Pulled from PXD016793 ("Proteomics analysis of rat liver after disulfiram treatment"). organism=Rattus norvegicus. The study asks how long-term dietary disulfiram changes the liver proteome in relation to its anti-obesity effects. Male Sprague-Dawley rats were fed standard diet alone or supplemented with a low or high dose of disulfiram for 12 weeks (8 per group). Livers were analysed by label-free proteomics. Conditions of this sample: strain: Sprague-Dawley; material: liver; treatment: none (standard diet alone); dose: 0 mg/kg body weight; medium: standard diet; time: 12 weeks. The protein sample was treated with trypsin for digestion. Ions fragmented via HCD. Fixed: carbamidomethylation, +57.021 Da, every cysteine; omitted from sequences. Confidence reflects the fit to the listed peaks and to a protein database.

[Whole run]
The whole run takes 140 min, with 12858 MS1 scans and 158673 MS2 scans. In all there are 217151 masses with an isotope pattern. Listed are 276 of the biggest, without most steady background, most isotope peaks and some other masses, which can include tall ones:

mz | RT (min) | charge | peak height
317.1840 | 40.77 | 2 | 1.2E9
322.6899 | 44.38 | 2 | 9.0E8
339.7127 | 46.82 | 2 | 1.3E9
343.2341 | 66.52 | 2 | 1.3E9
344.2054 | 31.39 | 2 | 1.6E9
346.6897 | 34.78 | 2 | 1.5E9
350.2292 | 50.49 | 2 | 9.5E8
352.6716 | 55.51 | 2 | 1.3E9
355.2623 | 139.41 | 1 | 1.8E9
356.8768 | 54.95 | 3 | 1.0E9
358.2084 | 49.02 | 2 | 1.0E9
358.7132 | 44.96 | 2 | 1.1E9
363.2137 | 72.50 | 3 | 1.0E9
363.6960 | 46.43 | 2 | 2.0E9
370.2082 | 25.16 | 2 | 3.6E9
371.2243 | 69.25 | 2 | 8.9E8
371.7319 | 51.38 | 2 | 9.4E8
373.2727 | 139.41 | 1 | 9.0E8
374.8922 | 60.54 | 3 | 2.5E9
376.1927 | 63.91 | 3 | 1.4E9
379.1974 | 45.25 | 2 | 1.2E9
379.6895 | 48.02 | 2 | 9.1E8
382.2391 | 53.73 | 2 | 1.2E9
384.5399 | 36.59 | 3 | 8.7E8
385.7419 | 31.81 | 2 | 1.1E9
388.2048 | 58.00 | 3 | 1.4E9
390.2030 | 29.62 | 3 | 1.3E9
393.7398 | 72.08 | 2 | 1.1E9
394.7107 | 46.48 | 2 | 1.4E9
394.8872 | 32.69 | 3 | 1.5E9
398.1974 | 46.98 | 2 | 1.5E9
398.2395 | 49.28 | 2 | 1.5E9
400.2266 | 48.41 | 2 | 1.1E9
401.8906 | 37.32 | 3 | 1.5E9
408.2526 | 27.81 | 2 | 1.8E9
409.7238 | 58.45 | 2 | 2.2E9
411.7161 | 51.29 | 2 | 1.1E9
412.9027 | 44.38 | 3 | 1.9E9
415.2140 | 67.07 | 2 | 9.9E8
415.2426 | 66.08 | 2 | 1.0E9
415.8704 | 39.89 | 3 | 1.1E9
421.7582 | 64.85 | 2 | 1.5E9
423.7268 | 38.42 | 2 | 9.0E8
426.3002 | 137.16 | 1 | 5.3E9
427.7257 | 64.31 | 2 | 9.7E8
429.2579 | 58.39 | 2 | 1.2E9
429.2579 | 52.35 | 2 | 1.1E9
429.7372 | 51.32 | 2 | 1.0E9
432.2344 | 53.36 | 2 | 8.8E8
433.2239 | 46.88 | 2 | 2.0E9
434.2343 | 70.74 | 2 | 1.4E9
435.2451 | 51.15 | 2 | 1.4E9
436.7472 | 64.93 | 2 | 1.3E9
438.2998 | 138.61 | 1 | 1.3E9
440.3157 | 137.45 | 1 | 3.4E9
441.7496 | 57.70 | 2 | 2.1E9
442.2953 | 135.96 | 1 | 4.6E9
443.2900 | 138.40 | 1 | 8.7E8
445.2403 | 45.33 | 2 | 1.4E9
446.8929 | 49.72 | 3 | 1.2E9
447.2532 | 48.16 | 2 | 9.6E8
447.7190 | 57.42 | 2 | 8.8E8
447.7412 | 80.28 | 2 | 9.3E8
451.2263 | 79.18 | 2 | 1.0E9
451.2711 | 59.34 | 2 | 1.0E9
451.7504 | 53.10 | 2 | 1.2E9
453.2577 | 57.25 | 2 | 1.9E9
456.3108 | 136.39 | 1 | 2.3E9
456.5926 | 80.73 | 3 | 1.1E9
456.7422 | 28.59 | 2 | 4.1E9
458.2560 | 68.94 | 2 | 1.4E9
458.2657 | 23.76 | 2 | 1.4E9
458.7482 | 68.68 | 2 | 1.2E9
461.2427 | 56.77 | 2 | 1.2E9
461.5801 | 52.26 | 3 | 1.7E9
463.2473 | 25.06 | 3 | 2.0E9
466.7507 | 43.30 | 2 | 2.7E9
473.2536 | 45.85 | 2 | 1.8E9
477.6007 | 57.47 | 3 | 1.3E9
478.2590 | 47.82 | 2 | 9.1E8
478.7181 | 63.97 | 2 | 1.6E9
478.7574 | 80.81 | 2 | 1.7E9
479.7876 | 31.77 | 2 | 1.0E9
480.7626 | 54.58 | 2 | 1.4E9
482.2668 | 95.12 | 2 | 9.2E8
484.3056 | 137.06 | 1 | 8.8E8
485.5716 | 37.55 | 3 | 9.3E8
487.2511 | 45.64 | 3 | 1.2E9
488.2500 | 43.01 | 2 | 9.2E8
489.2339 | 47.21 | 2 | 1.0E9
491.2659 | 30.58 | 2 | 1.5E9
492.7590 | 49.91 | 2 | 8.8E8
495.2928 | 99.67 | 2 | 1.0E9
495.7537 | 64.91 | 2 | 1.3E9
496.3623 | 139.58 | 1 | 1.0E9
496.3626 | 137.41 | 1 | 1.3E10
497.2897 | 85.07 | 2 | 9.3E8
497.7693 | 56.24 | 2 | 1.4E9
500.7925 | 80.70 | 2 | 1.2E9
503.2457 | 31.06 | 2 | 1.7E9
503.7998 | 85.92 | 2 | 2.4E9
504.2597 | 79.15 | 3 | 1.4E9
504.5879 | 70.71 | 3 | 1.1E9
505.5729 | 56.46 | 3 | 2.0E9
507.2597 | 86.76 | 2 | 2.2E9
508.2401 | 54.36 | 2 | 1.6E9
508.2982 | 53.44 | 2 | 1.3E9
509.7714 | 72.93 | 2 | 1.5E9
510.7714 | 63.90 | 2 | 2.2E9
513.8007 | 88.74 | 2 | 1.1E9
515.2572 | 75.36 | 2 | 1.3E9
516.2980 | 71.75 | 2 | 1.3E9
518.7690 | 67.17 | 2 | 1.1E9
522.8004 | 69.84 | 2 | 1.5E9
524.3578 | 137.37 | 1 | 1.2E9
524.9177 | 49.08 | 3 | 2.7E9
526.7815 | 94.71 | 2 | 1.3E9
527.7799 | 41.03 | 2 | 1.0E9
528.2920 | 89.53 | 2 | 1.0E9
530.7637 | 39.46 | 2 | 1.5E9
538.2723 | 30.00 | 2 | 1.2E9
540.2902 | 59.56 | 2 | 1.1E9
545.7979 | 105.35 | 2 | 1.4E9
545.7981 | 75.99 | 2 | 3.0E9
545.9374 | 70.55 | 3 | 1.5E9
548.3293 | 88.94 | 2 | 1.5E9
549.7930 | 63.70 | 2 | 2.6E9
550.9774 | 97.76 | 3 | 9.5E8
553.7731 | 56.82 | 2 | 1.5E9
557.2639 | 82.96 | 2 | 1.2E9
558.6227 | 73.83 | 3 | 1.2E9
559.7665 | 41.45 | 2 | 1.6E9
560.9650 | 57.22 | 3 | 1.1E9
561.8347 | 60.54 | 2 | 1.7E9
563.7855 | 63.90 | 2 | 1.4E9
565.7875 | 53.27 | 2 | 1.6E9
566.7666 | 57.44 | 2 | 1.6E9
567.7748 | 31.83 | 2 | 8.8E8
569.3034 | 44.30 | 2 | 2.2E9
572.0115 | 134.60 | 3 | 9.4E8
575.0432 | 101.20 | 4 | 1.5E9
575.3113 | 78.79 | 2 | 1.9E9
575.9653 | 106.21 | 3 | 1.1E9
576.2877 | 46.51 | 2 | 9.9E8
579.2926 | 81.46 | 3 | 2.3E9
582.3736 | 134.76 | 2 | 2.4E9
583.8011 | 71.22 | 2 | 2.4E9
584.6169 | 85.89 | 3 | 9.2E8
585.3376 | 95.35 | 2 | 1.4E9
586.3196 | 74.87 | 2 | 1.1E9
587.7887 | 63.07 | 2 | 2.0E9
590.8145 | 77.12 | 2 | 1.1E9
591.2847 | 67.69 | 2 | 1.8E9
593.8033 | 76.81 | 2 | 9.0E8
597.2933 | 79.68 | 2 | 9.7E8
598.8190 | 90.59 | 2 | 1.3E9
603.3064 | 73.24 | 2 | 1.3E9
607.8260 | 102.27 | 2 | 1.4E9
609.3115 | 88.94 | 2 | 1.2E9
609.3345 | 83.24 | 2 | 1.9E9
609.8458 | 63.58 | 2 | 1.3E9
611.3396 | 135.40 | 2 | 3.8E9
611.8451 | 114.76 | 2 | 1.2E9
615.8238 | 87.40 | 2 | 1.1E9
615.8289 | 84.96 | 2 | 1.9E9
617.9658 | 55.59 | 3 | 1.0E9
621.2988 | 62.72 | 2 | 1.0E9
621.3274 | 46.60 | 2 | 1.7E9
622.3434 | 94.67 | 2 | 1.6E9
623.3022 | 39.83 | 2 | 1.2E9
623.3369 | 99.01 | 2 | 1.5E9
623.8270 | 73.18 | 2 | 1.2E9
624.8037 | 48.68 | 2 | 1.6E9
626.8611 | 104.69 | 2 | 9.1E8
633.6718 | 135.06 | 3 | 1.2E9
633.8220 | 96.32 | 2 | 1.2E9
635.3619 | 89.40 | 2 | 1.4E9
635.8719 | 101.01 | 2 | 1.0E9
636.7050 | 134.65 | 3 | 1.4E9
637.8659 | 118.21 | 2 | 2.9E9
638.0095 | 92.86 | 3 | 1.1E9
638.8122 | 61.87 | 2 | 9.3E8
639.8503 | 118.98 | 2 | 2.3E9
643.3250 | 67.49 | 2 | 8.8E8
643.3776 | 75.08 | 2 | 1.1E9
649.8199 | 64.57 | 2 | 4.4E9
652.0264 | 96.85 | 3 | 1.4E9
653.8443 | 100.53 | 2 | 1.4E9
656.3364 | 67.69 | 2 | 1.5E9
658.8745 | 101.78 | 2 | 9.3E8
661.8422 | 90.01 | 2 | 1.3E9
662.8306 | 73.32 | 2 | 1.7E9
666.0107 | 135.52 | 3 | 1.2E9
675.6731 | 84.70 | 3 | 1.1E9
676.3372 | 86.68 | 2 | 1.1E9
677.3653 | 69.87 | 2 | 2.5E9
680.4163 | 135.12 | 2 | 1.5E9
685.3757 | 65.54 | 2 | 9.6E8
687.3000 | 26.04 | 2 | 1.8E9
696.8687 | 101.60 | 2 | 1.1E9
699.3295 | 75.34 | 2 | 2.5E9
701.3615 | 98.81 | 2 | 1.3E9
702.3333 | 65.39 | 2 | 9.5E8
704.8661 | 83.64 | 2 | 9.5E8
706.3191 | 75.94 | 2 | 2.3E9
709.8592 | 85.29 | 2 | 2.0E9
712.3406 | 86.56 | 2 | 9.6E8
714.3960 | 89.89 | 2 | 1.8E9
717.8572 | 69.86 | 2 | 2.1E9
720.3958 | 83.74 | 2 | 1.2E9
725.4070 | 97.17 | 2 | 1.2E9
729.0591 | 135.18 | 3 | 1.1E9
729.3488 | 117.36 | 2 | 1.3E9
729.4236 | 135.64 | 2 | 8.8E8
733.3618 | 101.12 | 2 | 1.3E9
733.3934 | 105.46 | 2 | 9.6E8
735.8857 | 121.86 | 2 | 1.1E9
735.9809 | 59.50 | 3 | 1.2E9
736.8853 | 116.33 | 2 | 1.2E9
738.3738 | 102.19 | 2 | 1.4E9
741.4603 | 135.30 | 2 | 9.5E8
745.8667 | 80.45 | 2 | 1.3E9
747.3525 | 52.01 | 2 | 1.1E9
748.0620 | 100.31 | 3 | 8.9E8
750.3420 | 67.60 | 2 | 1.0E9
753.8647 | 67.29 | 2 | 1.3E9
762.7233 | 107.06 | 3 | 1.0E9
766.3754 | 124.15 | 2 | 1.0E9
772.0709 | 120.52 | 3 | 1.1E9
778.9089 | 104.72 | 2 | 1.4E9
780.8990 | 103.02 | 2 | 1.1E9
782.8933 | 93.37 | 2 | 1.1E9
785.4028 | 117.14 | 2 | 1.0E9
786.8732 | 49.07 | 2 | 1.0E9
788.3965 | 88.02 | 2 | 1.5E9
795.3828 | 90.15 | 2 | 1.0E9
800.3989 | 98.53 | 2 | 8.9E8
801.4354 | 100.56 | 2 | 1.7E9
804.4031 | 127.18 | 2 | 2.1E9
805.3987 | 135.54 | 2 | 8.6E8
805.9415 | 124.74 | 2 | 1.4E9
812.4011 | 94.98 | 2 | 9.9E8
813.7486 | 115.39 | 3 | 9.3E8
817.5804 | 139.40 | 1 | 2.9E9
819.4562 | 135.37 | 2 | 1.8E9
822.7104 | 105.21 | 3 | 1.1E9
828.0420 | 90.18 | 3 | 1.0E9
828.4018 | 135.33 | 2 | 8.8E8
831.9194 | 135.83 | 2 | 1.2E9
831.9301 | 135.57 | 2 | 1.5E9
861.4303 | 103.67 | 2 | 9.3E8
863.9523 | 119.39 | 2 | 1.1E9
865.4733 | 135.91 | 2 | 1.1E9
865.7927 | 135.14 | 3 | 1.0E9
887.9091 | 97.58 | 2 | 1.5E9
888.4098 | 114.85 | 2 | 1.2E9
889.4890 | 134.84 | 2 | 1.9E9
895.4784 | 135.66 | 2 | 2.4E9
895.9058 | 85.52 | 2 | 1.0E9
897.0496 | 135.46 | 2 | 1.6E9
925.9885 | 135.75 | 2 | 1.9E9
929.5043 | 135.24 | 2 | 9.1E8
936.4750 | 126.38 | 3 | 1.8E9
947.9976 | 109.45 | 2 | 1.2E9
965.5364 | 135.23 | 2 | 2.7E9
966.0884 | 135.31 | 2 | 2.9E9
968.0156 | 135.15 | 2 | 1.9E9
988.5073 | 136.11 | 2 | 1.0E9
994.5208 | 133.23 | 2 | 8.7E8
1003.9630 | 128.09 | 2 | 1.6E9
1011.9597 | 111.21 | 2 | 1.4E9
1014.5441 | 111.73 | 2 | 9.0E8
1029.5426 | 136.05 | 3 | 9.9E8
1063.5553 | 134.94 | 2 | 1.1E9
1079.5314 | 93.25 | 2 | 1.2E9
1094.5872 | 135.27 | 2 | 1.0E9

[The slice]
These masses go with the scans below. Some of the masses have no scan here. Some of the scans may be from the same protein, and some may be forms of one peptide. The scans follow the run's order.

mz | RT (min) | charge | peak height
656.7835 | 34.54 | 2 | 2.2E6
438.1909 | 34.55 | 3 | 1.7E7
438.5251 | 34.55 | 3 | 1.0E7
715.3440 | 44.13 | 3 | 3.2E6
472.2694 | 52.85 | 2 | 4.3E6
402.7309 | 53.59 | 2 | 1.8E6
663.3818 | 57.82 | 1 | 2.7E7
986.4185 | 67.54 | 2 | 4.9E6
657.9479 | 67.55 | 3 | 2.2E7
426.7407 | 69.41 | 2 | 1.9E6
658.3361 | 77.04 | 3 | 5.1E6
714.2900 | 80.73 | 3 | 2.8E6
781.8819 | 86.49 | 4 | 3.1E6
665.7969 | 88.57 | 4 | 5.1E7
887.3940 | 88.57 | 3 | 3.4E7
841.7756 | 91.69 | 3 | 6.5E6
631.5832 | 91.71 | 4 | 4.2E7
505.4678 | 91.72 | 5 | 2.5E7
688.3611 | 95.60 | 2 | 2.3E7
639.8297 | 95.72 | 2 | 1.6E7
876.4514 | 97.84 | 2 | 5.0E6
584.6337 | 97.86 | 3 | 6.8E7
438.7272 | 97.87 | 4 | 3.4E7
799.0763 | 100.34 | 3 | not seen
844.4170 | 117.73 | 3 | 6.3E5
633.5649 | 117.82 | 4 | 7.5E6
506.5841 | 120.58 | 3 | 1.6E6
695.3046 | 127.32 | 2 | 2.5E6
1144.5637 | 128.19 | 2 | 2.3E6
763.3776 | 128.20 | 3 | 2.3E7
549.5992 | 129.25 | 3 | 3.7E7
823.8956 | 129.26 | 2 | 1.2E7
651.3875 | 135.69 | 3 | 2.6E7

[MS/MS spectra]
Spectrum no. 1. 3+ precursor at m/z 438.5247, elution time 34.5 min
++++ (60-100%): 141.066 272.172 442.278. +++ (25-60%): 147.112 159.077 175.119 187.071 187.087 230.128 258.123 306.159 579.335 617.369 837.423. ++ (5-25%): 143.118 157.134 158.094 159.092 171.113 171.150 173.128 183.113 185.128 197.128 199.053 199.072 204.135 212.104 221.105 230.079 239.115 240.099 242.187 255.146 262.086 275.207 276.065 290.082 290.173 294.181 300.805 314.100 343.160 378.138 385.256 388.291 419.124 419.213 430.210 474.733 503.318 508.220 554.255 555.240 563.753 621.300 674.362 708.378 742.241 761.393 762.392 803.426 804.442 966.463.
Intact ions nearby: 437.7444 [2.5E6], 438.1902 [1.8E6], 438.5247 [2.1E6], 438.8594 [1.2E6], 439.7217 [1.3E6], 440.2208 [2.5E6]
Match: ADCEEEHGIPR picked at isotope +1, probability 99%
From: inorganic diphosphatase (Ppa2, D4A830)
Annotation:
158.094  y1-NH3
159.077  a2
175.119  y1
187.071  b2
255.146  y2-NH3
272.172  y2
290.173  y5++
385.256  y3
419.124  internal CEE
419.213  y7++
442.278  y4
474.733  y8-H2O++
555.240  y9-NH3++
563.753  y9++
579.335  y5
708.378  y6
837.423  y7
966.463  y8

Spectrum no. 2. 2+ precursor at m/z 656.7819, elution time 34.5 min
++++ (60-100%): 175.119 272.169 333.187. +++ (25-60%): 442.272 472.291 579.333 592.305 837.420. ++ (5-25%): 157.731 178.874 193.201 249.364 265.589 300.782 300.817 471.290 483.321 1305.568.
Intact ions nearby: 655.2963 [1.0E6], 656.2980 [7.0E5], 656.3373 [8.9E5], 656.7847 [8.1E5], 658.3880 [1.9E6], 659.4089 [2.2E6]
Match: ADCEEEHGIPR, probability 99%
From: inorganic diphosphatase (Ppa2, D4A830)
Annotation:
175.119  y1
272.169  y2
442.272  y4
579.333  y5
837.420  y7

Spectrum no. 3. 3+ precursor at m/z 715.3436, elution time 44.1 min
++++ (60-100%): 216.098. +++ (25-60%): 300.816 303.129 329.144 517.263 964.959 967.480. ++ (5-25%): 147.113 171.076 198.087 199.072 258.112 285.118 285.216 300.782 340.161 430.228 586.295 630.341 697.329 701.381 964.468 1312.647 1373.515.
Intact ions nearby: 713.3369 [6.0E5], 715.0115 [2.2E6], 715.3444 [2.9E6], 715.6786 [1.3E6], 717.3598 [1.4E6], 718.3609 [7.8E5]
Match: TNSAETVESEKHEALSGPEK picked at isotope +1, probability 90%
From: Ubiquitin carboxyl-terminal hydrolase MINDY-1 (Mindy1, Q5BJQ2)
Annotation:
147.113  y1
198.087  b2-H2O
199.072  b2-NH3
216.098  b2
285.118  b3-H2O
303.129  b3
430.228  y4
517.263  y5
630.341  y6
701.381  y7
964.468  y18++
967.480  y9

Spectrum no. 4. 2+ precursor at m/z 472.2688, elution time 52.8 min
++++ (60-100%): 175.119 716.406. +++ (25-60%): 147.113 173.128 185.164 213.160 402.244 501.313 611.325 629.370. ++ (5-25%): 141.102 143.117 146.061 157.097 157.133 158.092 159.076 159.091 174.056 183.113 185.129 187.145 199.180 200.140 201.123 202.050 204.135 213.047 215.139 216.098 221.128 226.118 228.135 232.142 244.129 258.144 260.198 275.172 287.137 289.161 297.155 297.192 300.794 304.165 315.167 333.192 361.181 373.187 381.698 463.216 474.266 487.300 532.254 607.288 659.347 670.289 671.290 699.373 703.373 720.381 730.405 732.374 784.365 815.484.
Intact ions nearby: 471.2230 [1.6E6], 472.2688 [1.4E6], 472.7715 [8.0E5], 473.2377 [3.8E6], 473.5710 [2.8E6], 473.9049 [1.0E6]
Match: AGVSQVLNR, probability 95%
From: DNA-directed RNA polymerase subunit beta (Polr2b, A6JCV0)
Annotation:
158.092  y1-NH3
175.119  y1
200.140  a3
226.118  internal GVS-H2O
228.135  b3
244.129  internal GVS
289.161  y2
297.155  b4-H2O
315.167  b4
402.244  y3
501.313  y4
629.370  y5
699.373  y6-NH3
716.406  y6
815.484  y7

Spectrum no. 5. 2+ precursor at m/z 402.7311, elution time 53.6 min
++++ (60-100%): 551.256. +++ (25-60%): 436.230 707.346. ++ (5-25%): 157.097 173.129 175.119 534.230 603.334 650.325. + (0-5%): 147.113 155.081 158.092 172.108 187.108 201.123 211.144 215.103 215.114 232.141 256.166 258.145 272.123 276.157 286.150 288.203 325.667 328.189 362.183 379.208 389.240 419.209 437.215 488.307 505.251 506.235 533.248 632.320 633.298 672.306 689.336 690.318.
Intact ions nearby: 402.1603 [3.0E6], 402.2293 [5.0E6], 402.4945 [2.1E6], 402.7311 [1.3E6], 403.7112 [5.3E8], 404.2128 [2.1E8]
Match: unknown

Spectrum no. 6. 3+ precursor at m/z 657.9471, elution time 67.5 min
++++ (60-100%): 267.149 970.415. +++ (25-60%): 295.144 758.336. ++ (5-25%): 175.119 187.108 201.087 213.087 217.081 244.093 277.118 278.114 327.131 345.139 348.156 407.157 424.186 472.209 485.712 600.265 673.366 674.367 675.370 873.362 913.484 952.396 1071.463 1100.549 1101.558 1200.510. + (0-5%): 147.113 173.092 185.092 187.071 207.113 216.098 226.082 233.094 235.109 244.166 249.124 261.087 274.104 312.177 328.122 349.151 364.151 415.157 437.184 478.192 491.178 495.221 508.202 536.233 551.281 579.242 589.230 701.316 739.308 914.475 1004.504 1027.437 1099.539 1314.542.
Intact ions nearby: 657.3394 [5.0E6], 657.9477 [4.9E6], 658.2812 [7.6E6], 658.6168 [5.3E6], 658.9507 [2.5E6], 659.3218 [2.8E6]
Match: FFEAYNETPDGTQCHR, probability 99%
From: NADH dehydrogenase [ubiquinone] 1 alpha subcomplex subunit 11 (Ndufa11, Q80W89)
Annotation:
173.092  internal EA-CO
175.119  y1
185.092  internal PD-CO
201.087  internal EA
207.113  internal AY-CO
213.087  internal PD
216.098  internal NE-CO
226.082  internal NE-H2O
235.109  internal AY
244.093  internal NE
249.124  internal FE-CO
267.149  a2
274.104  internal DGT
277.118  internal FE
278.114  internal YN
295.144  b2
312.177  y2
327.131  internal NET-H2O
345.139  internal NET
348.156  internal FEA
349.151  internal AYN
364.151  internal EAY
407.157  internal YNE
424.186  b3
437.184  y7++
472.209  y3
478.192  internal EAYN
485.712  y8++
495.221  b4
508.202  internal YNET
536.233  y9++
600.265  y4
701.316  y5
739.308  y12++
758.336  y6
873.362  y7
952.396  y8-H2O
970.415  y8
1071.463  y9
1200.510  y10
1314.542  y11

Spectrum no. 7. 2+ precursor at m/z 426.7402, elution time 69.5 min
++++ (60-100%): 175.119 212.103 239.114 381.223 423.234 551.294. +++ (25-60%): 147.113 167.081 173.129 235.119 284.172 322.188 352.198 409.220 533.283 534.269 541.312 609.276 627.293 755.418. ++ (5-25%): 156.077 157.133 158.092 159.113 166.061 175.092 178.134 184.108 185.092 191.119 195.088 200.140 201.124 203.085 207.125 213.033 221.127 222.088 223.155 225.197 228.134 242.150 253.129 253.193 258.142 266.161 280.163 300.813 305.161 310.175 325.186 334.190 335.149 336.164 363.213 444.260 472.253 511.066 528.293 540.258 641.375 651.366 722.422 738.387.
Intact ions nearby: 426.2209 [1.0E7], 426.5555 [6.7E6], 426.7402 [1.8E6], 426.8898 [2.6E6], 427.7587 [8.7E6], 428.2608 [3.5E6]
Match: PNIFPHK, probability 99%
From: inorganic diphosphatase (Ppa2, D4A830)
Annotation:
147.113  y1
184.108  a2
212.103  b2
266.161  y2-H2O
284.172  y2
325.186  b3
363.213  y3-H2O
381.223  y3
444.260  a4
472.253  b4
528.293  y4
551.294  b5-H2O
641.375  y5
738.387  y6-NH3
755.418  y6

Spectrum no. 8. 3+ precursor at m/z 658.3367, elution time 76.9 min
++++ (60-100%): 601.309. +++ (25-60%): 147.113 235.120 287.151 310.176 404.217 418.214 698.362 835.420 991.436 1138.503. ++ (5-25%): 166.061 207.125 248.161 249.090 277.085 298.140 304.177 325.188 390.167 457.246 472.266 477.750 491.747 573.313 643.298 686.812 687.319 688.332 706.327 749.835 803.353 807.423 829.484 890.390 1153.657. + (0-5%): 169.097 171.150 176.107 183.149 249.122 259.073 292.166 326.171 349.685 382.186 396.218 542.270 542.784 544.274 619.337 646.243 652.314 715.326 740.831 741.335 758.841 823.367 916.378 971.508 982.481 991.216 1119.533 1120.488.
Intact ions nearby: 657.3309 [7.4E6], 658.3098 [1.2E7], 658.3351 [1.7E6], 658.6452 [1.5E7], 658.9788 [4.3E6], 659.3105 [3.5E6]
Match: M(+15.99)EIATEEPLNPIKQDTK, probability 99%
From: inorganic diphosphatase (Ppa2, D4A830)
Annotation:
147.113  y1
248.161  y2
249.090  a2
259.073  b2-H2O
277.085  b2
310.176  y5++
326.171  b3-CH4SO
390.167  b3
472.266  y8++
619.337  y5
829.484  y7
1153.657  y10
Likely also present: FRPAEPHFTSDGSSFYK (3+, m/z 658.31): b2 304.177, y3 457.246, y4 544.274, b5 601.309, y6 688.332, b6 698.362, y7 803.353, b7 835.420, y8 890.390, y9 991.436, y10 1138.503

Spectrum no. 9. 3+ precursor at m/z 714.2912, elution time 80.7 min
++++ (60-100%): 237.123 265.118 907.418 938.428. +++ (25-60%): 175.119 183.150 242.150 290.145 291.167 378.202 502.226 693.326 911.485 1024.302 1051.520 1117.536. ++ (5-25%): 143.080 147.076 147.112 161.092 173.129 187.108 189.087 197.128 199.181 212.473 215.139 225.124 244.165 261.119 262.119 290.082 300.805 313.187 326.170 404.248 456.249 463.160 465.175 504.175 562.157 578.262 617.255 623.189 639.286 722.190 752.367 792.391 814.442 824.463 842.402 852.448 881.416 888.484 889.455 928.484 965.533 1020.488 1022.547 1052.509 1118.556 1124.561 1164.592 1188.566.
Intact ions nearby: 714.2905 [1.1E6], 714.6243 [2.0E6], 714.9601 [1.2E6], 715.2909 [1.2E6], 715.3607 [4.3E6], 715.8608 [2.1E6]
Match: STNCCGDNDPIDVCEIGSK, probability 99%
From: inorganic diphosphatase (Ppa2, D4A830)
Annotation:
147.112  y1
161.092  a2
189.087  b2
291.167  y3
326.170  internal DPI
404.248  y4
463.160  b4
504.175  internal DVCE
623.189  b5
693.326  y6
792.391  y7
907.418  y8
1020.488  y9
1024.302  b9
1117.536  y10
Likely also present: TYIIGELHPDDR (2+, m/z 714.86): y1 175.119, b2 265.118, y2 290.145, b3 378.202, y4 502.226, y5 639.286, y6 752.367, y8 938.428, y9 1051.520, y10 1164.592

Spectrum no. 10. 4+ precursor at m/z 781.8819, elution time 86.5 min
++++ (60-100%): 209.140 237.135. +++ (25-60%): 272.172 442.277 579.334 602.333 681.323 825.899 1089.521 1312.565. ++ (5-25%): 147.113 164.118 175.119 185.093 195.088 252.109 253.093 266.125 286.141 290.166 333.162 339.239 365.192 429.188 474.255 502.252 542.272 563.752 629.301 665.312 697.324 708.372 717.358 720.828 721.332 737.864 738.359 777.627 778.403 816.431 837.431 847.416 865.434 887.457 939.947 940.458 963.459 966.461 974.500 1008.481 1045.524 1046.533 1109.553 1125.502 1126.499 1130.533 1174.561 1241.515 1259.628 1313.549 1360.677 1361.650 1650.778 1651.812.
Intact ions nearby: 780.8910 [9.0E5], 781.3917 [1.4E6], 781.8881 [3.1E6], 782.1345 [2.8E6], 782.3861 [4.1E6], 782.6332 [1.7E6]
Compared with scan 2, this peptide measures about 1811.95 Da heavier. Recurring here: scan 2's y1, y2, y4, y5 and y7.
Match: HVAGHYISPFHDIPLKADCEEEHGIPR, probability 99%
From: inorganic diphosphatase (Ppa2, D4A830)
Annotation:
175.119  y1
185.093  internal SP
195.088  internal GH
209.140  a2
237.135  b2
253.093  internal HD
266.125  internal AGH
272.172  y2
290.166  b3-H2O
333.162  b6++
339.239  internal PLK
365.192  b4
429.188  internal AGHY
442.277  y4
474.255  a5
502.252  b5
563.752  y9++
579.334  y5
665.312  b6
681.323  b12++
708.372  y6
720.828  y12++
721.332  y12++ isotope
737.864  b13++
738.359  b13++ isotope
777.627  precursor-NH3++++
778.403  b7
825.899  y14++
837.431  y7
847.416  b8-H2O
865.434  b8
939.947  y16++
963.459  y25+++
966.461  y8
1008.481  y17++
1109.553  b10
1126.499  y9
1130.533  y19++
1241.515  y10
1312.565  y11
1361.650  b12
1650.778  y14

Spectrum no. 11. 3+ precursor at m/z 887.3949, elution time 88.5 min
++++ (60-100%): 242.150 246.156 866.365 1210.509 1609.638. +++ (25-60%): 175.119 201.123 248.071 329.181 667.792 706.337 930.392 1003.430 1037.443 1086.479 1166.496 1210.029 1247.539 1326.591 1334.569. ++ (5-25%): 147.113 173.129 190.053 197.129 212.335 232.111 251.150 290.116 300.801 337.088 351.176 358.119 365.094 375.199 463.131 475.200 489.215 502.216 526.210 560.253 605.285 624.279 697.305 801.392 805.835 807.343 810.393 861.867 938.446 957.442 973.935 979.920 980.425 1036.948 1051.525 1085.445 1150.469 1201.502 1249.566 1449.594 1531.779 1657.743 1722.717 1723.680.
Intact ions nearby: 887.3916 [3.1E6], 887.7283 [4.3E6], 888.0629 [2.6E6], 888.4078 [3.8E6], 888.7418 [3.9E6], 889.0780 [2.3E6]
Match: GAISCVNVHICDSPFHCTTEEAR, probability 99%
From: inorganic diphosphatase (Ppa2, D4A830)
Annotation:
173.129  internal IS-CO
175.119  y1
201.123  internal IS
242.150  b3
246.156  y2
248.071  internal SC
251.150  internal HI
329.181  b4
351.176  internal NVH
375.199  y3
489.215  b5
502.216  y8++
526.210  internal HICD
605.285  y5
624.279  y10++
667.792  y11++
706.337  y6
801.392  b8
861.867  y14++
866.365  y7
930.392  y15++
938.446  b9
979.920  y16++
980.425  y16++ isotope
1003.430  y8
1036.948  y17++
1037.443  y17++ isotope
1051.525  b10
1086.479  y18++
1166.496  y19++
1201.502  y20-NH3++
1210.029  y20++
1247.539  y10
1326.591  b12
1334.569  y11
1449.594  y12
1609.638  y13
1657.743  b15
1722.717  y14

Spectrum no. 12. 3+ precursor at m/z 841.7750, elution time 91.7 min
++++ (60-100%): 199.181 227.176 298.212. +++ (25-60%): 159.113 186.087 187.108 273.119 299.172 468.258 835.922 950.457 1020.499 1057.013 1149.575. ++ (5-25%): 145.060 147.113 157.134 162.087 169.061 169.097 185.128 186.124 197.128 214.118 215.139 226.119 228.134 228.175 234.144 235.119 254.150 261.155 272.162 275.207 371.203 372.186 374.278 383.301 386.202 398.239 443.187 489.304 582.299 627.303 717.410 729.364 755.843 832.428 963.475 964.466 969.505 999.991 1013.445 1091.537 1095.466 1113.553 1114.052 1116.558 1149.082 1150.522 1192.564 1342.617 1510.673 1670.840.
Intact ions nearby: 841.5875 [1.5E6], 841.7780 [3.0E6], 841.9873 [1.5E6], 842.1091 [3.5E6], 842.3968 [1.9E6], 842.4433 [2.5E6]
Match: IIAINVNDPEAEKFHDIDDVKK, probability 99%
From: inorganic diphosphatase (Ppa2, D4A830)
Annotation:
147.113  y1
157.134  internal IA-CO
185.128  internal IA
186.124  internal NV-CO
199.181  a2
214.118  internal NV
227.176  b2
228.134  internal IN
275.207  y2
298.212  b3
299.172  internal AIN
374.278  y3
398.239  internal AINV
443.187  internal NVND
489.304  y4
717.410  y6
835.922  y14++
950.457  y16++
969.505  y8
999.991  y17++
1057.013  y18++
1113.553  y19++
1114.052  y19++ isotope
1116.558  y9
1149.082  y20++
1149.575  y20++ isotope
1670.840  y14

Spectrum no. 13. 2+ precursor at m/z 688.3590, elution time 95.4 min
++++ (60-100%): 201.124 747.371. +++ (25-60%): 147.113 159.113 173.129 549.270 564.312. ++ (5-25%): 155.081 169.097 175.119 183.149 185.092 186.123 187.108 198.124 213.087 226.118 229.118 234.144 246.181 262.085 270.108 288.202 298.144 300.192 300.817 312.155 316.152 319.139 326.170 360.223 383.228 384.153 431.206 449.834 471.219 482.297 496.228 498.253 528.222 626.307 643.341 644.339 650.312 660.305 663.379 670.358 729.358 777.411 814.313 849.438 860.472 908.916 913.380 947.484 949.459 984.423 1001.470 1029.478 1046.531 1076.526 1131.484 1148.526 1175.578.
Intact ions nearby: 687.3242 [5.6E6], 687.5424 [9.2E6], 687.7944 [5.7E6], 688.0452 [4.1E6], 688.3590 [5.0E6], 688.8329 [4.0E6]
Match: SLVESIPTPSMSK, probability 99%
From: inorganic diphosphatase (Ppa2, D4A830)
Annotation:
147.113  y1
173.129  a2
185.092  internal PS
201.124  b2
229.118  internal VE
234.144  y2
300.192  b3
316.152  internal VES
498.253  b5-H2O
549.270  y5
650.312  y6
729.358  y7-H2O
747.371  y7
947.484  y9
1076.526  y10

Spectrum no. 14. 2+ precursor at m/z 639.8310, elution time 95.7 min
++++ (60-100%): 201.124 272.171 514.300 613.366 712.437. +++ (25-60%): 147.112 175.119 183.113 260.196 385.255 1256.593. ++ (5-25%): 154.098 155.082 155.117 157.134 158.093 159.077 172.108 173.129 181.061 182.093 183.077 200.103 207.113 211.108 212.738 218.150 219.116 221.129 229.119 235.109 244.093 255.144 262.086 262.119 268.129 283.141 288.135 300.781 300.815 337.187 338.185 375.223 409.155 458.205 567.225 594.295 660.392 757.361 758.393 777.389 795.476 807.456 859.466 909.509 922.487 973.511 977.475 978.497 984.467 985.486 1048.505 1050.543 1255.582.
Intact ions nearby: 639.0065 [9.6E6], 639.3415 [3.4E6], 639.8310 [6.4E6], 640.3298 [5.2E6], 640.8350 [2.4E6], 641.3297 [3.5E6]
Match: ASFNM(+15.99)VVEIPR, probability 99%
From: inorganic diphosphatase (Ppa2, D4A830)
Annotation:
158.093  y1-NH3
159.077  b2
175.119  y1
255.144  y2-NH3
272.171  y2
288.135  b3-H2O
385.255  y3
409.155  internal FNM(+15.99)
514.300  y4
567.225  b5
613.366  y5
712.437  y6
795.476  y7-CH4SO
859.466  y7
909.509  y8-CH4SO
973.511  y8

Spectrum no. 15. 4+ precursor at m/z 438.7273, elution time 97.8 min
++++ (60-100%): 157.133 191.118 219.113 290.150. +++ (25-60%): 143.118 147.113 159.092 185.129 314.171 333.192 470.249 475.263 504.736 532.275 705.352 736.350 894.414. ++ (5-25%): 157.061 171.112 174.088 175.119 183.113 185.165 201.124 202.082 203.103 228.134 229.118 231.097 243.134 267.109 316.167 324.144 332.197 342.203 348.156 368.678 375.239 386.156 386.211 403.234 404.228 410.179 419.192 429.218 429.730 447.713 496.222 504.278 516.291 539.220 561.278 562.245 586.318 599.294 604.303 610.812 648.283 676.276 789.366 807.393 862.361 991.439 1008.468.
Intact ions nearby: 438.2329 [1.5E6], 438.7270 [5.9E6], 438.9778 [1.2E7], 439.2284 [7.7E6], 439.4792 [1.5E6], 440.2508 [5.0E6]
Match: AFALEVINSAHEHWK, probability 99%
From: inorganic diphosphatase (Ppa2, D4A830)
Annotation:
147.113  y1
157.133  internal AL-CO
159.092  Imm-W
174.088  internal NS-CO
185.129  internal AL
191.118  a2
201.124  internal EV-CO
202.082  internal NS
219.113  b2
228.134  internal IN
229.118  internal EV
243.134  internal LE
267.109  internal HE
290.150  b3
314.171  internal ALE
316.167  y2-NH3
324.144  internal HW
332.197  internal FAL
333.192  y2
342.203  internal LEV
368.678  y5++
375.239  a4
403.234  b4
410.179  internal NSAH
447.713  y7++
470.249  y3
496.222  y8-NH3++
504.278  a5
504.736  y8++
532.275  b5
561.278  y9++
599.294  y4
610.812  y10++
736.350  y5
807.393  y6
894.414  y7
991.439  y8-NH3
1008.468  y8

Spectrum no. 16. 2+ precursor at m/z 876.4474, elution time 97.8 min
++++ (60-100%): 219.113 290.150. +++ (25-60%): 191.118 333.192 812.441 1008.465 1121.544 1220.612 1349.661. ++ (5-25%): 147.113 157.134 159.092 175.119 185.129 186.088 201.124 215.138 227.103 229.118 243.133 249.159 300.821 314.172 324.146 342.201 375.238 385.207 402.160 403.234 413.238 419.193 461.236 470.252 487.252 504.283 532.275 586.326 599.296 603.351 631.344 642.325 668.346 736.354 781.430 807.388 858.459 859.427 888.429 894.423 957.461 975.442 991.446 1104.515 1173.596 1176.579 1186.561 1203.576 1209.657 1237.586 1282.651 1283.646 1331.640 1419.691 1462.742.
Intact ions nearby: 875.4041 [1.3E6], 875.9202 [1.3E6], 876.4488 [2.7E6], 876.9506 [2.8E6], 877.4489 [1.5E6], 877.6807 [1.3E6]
The same neutral mass as scan 15, in a different charge state and at about the same time. The peaks in common include scan 15's y1, y2, y3, y4, y5, y6, y7 and y8.
Match: AFALEVINSAHEHWK, probability 99%
From: inorganic diphosphatase (Ppa2, D4A830)
Annotation:
147.113  y1
157.134  internal AL-CO
159.092  Imm-W
185.129  internal AL
191.118  a2
201.124  internal EV-CO
215.138  internal LE-CO
219.113  b2
229.118  internal EV
243.133  internal LE
290.150  b3
314.172  internal ALE
324.146  internal HW
333.192  y2
342.201  internal LEV
375.238  a4
403.234  b4
413.238  internal ALEV
461.236  internal FALE
470.252  y3
504.283  a5
532.275  b5
599.296  y4
603.351  a6
631.344  b6
736.354  y5
807.388  y6
894.423  y7
991.446  y8-NH3
1008.465  y8
1104.515  y9-NH3
1121.544  y9
1203.576  y10-NH3
1220.612  y10
1282.651  b12
1283.646  b12 isotope
1331.640  y11-H2O
1349.661  y11
1419.691  b13
1462.742  y12

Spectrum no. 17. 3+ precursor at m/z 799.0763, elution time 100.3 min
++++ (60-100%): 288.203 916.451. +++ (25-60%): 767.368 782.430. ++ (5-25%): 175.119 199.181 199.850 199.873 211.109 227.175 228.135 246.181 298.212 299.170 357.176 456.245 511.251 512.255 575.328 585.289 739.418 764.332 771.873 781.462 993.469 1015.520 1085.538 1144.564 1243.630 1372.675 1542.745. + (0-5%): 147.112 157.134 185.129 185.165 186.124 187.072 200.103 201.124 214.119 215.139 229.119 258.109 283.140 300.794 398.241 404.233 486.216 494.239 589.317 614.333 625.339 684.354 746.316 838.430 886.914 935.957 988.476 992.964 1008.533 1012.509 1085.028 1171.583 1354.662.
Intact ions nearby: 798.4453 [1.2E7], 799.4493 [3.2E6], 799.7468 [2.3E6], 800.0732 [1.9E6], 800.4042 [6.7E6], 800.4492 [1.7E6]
Compared with scan 12, the neutral mass is about 128.10 Da lighter. Recurring here: that scan's b2, b3 and y1. Shifted by that mass, divided by the ion's charge: that scan's y3 to 246.181 (y2 here), y6 to 589.317 (y5 here), y9 to 988.476 (y8 here), y14 to 1542.745 (y13 here), y14++ to 771.873 (y13++ here).
Match: IIAINVNDPEAEKFHDIDDVK, probability 90%
From: inorganic diphosphatase (Ppa2, D4A830)
Annotation:
147.112  y1
199.181  a2
227.175  b2
246.181  y2
298.212  b3
589.317  y5
771.873  y13++
988.476  y8
992.964  y17++
993.469  y17++ isotope
1085.028  y19++
1085.538  y19++ isotope
1542.745  y13

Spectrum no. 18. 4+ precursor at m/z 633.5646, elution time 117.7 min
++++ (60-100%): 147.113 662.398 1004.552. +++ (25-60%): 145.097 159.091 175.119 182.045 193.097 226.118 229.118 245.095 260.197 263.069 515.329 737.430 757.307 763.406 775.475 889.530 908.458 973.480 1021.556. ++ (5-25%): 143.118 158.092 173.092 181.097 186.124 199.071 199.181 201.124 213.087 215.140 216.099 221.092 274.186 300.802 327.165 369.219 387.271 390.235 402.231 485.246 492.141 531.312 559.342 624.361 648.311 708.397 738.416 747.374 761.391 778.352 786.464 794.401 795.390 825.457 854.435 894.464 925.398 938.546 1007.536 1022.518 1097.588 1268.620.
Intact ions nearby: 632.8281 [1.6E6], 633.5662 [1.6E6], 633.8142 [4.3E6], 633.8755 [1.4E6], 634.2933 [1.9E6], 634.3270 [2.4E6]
Match: GYIWNYGALPQTWEDPHLKDK, probability 90%
From: inorganic diphosphatase (Ppa2, D4A830)
Annotation:
147.113  y1
159.091  Imm-W
193.097  a2
221.092  b2
369.219  y6++
390.235  y3
737.430  y6
747.374  y12++
1268.620  y10

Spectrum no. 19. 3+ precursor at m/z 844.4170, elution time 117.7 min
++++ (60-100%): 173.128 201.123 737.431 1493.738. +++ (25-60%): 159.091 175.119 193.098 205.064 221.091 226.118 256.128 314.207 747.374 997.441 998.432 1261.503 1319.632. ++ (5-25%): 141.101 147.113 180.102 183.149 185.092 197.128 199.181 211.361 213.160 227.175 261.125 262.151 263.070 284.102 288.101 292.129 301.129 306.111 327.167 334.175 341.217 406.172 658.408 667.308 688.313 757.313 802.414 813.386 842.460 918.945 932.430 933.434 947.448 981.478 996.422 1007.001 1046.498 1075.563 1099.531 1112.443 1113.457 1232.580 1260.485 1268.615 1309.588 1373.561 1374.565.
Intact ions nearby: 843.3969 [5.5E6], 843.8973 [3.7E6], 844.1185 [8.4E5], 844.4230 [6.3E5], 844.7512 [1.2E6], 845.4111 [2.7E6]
The same neutral mass as scan 18, in a different charge state and at about the same time. Shared peaks include that scan's b2, y1, y6, y10 and y12++.
Match: GYIWNYGALPQTWEDPHLKDK, probability 90%
From: inorganic diphosphatase (Ppa2, D4A830)
Annotation:
147.113  y1
159.091  Imm-W
193.098  a2
221.091  b2
292.129  internal YGA
327.167  internal PQT
334.175  b3
406.172  internal NYGA
737.431  y6
747.374  y12++
757.313  internal PQTWED
1099.531  y18++
1268.615  y10
1493.738  y12

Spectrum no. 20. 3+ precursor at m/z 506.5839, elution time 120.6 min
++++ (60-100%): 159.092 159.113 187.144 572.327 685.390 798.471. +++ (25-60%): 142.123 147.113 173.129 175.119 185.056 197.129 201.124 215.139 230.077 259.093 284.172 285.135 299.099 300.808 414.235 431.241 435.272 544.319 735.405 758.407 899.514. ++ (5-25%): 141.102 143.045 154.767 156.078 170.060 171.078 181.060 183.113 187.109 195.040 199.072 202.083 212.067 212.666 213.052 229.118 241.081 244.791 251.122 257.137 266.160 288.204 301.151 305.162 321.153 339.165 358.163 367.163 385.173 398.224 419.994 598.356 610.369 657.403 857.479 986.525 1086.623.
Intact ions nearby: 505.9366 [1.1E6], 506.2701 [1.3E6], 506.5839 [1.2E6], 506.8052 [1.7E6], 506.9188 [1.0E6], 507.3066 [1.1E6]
Match: ESSVEEVWHFLR, probability 99%
From: inorganic diphosphatase (Ppa2, D4A830)
Annotation:
159.092  Imm-W
175.119  y1
199.072  b2-H2O
288.204  y2
358.163  internal VEE
385.173  b4-H2O
435.272  y3
572.327  y4
758.407  y5
857.479  y6
986.525  y7

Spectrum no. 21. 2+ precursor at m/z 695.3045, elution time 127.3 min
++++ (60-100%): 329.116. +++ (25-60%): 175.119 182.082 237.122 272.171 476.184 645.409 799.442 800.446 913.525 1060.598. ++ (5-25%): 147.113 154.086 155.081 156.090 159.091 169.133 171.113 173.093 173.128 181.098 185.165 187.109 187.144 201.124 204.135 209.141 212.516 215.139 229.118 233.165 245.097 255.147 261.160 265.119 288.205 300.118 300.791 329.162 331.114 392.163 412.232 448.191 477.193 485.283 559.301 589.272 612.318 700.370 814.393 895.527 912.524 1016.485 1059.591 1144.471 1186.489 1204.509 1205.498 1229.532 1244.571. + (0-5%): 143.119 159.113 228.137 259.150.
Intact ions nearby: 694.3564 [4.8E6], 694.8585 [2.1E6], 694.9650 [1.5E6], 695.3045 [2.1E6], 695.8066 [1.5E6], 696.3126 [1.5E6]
Match: no reliable match

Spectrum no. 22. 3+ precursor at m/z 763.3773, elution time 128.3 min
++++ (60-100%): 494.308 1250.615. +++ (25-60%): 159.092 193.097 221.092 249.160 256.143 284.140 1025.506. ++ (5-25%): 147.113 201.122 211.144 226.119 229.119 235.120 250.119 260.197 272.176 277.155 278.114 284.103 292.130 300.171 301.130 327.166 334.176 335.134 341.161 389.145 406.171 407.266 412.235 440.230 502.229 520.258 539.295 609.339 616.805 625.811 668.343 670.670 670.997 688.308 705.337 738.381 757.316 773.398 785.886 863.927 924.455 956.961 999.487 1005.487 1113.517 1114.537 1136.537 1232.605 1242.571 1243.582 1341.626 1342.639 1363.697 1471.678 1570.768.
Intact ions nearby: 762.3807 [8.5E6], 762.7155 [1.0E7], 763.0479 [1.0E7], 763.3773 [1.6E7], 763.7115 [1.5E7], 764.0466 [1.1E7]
Against scan 19, the neutral mass is about 243.12 Da lighter. The peaks in common include scan 19's b2, b3 and y1. Moved by the same mass, divided by the ion's charge: that scan's y6 to 494.308 (y4 here), y10 to 1025.506 (y8 here), y12 to 1250.615 (y10 here), y12++ to 625.811 (y10++ here).
Match: GYIWNYGALPQTWEDPHLK, probability 99%
From: inorganic diphosphatase (Ppa2, D4A830)
Annotation:
147.113  y1
159.092  Imm-W
193.097  a2
211.144  internal LP
221.092  b2
226.119  internal PQ
235.120  internal PH
249.160  internal YI-CO
250.119  internal NY-CO
260.197  y2
272.176  internal IW-CO
277.155  internal YI
278.114  internal NY
292.130  internal YGA
300.171  internal IW
301.130  internal WN
327.166  internal PQT
334.176  b3
335.134  internal NYG
406.171  internal NYGA
494.308  y4
520.258  b4
609.339  y5
616.805  y10-H2O++
625.811  y10++
738.381  y6
757.316  internal PQTWED
924.455  y7
1025.506  y8
1136.537  y9-NH3
1232.605  y10-H2O
1250.615  y10
1363.697  y11

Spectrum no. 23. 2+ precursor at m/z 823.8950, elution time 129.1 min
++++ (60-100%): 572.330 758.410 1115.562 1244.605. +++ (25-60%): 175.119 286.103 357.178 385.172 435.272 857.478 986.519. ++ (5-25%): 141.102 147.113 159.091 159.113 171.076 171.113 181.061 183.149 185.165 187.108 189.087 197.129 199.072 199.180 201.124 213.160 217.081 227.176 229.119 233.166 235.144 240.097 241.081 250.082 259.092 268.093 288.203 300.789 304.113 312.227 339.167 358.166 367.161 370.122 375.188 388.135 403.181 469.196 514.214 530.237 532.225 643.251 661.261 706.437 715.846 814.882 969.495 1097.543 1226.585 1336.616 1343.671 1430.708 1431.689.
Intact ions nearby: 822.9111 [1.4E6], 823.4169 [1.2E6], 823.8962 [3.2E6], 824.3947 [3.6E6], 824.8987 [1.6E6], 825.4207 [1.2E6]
Match: ESSVEEEVWHFLR, probability 99%
From: a variant or close relative of inorganic diphosphatase (Ppa2, D4A830)
Annotation:
159.091  Imm-W
159.113  internal SV-CO
175.119  y1
187.108  internal SV
189.087  a2
199.072  b2-H2O
201.124  internal VE-CO
217.081  b2
229.119  internal VE
241.081  internal EE-H2O
259.092  internal EE
286.103  b3-H2O
288.203  y2
304.113  b3
370.122  internal EEE-H2O
375.188  a4
385.172  b4-H2O
388.135  internal EEE
403.181  b4
435.272  y3
514.214  b5-H2O
532.225  b5
572.330  y4
643.251  b6-H2O
661.261  b6
758.410  y5
814.882  precursor-H2O++
857.478  y6
969.495  y7-NH3
986.519  y7
1097.543  y8-H2O
1115.562  y8
1226.585  y9-H2O
1244.605  y9
1343.671  y10
1430.708  y11

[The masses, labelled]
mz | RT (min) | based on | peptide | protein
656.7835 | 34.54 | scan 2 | ADCEEEHGIPR | Ppa2
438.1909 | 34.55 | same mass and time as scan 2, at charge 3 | ADCEEEHGIPR | Ppa2
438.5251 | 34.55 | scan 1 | ADCEEEHGIPR picked at isotope +1 | Ppa2
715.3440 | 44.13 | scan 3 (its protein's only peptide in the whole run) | TNSAETVESEKHEALSGPEK picked at isotope +1 | Mindy1 (rests on one peptide)
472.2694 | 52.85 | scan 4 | AGVSQVLNR | Polr2b
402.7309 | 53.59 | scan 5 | unassigned | -
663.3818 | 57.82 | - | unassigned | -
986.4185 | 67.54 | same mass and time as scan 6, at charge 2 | FFEAYNETPDGTQCHR | Ndufa11
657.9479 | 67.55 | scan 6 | FFEAYNETPDGTQCHR | Ndufa11
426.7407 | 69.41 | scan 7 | PNIFPHK | Ppa2
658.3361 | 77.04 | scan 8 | M(+15.99)EIATEEPLNPIKQDTK | Ppa2
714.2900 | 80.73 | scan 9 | STNCCGDNDPIDVCEIGSK | Ppa2
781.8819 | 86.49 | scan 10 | HVAGHYISPFHDIPLKADCEEEHGIPR | Ppa2
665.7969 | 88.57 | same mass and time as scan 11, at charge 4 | GAISCVNVHICDSPFHCTTEEAR | Ppa2
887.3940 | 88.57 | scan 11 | GAISCVNVHICDSPFHCTTEEAR | Ppa2
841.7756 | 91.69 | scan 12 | IIAINVNDPEAEKFHDIDDVKK | Ppa2
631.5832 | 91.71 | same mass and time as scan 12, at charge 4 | IIAINVNDPEAEKFHDIDDVKK | Ppa2
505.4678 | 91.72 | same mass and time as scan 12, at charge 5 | IIAINVNDPEAEKFHDIDDVKK | Ppa2
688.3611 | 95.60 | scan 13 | SLVESIPTPSMSK | Ppa2
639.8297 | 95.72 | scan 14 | ASFNM(+15.99)VVEIPR | Ppa2
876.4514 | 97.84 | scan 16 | AFALEVINSAHEHWK | Ppa2
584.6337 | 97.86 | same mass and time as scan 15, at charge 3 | AFALEVINSAHEHWK | Ppa2
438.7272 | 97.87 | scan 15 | AFALEVINSAHEHWK | Ppa2
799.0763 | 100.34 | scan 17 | IIAINVNDPEAEKFHDIDDVK | Ppa2
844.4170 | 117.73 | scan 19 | GYIWNYGALPQTWEDPHLKDK | Ppa2
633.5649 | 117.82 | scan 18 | GYIWNYGALPQTWEDPHLKDK | Ppa2
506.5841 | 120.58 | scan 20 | ESSVEEVWHFLR | Ppa2
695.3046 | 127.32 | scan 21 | unassigned | -
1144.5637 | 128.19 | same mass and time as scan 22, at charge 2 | GYIWNYGALPQTWEDPHLK | Ppa2
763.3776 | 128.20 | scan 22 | GYIWNYGALPQTWEDPHLK | Ppa2
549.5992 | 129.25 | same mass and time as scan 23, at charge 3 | ESSVEEEVWHFLR | a variant or close relative of Ppa2
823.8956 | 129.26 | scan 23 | ESSVEEEVWHFLR | a variant or close relative of Ppa2
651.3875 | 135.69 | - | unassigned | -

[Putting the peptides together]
- Scans 1, 2, 7, 8, 9, 10, 11, 12, 13, 14, 15, 16, 17, 18, 19, 20, 22 and 23: 15 peptides of inorganic diphosphatase (Ppa2, D4A830) or of its close relatives.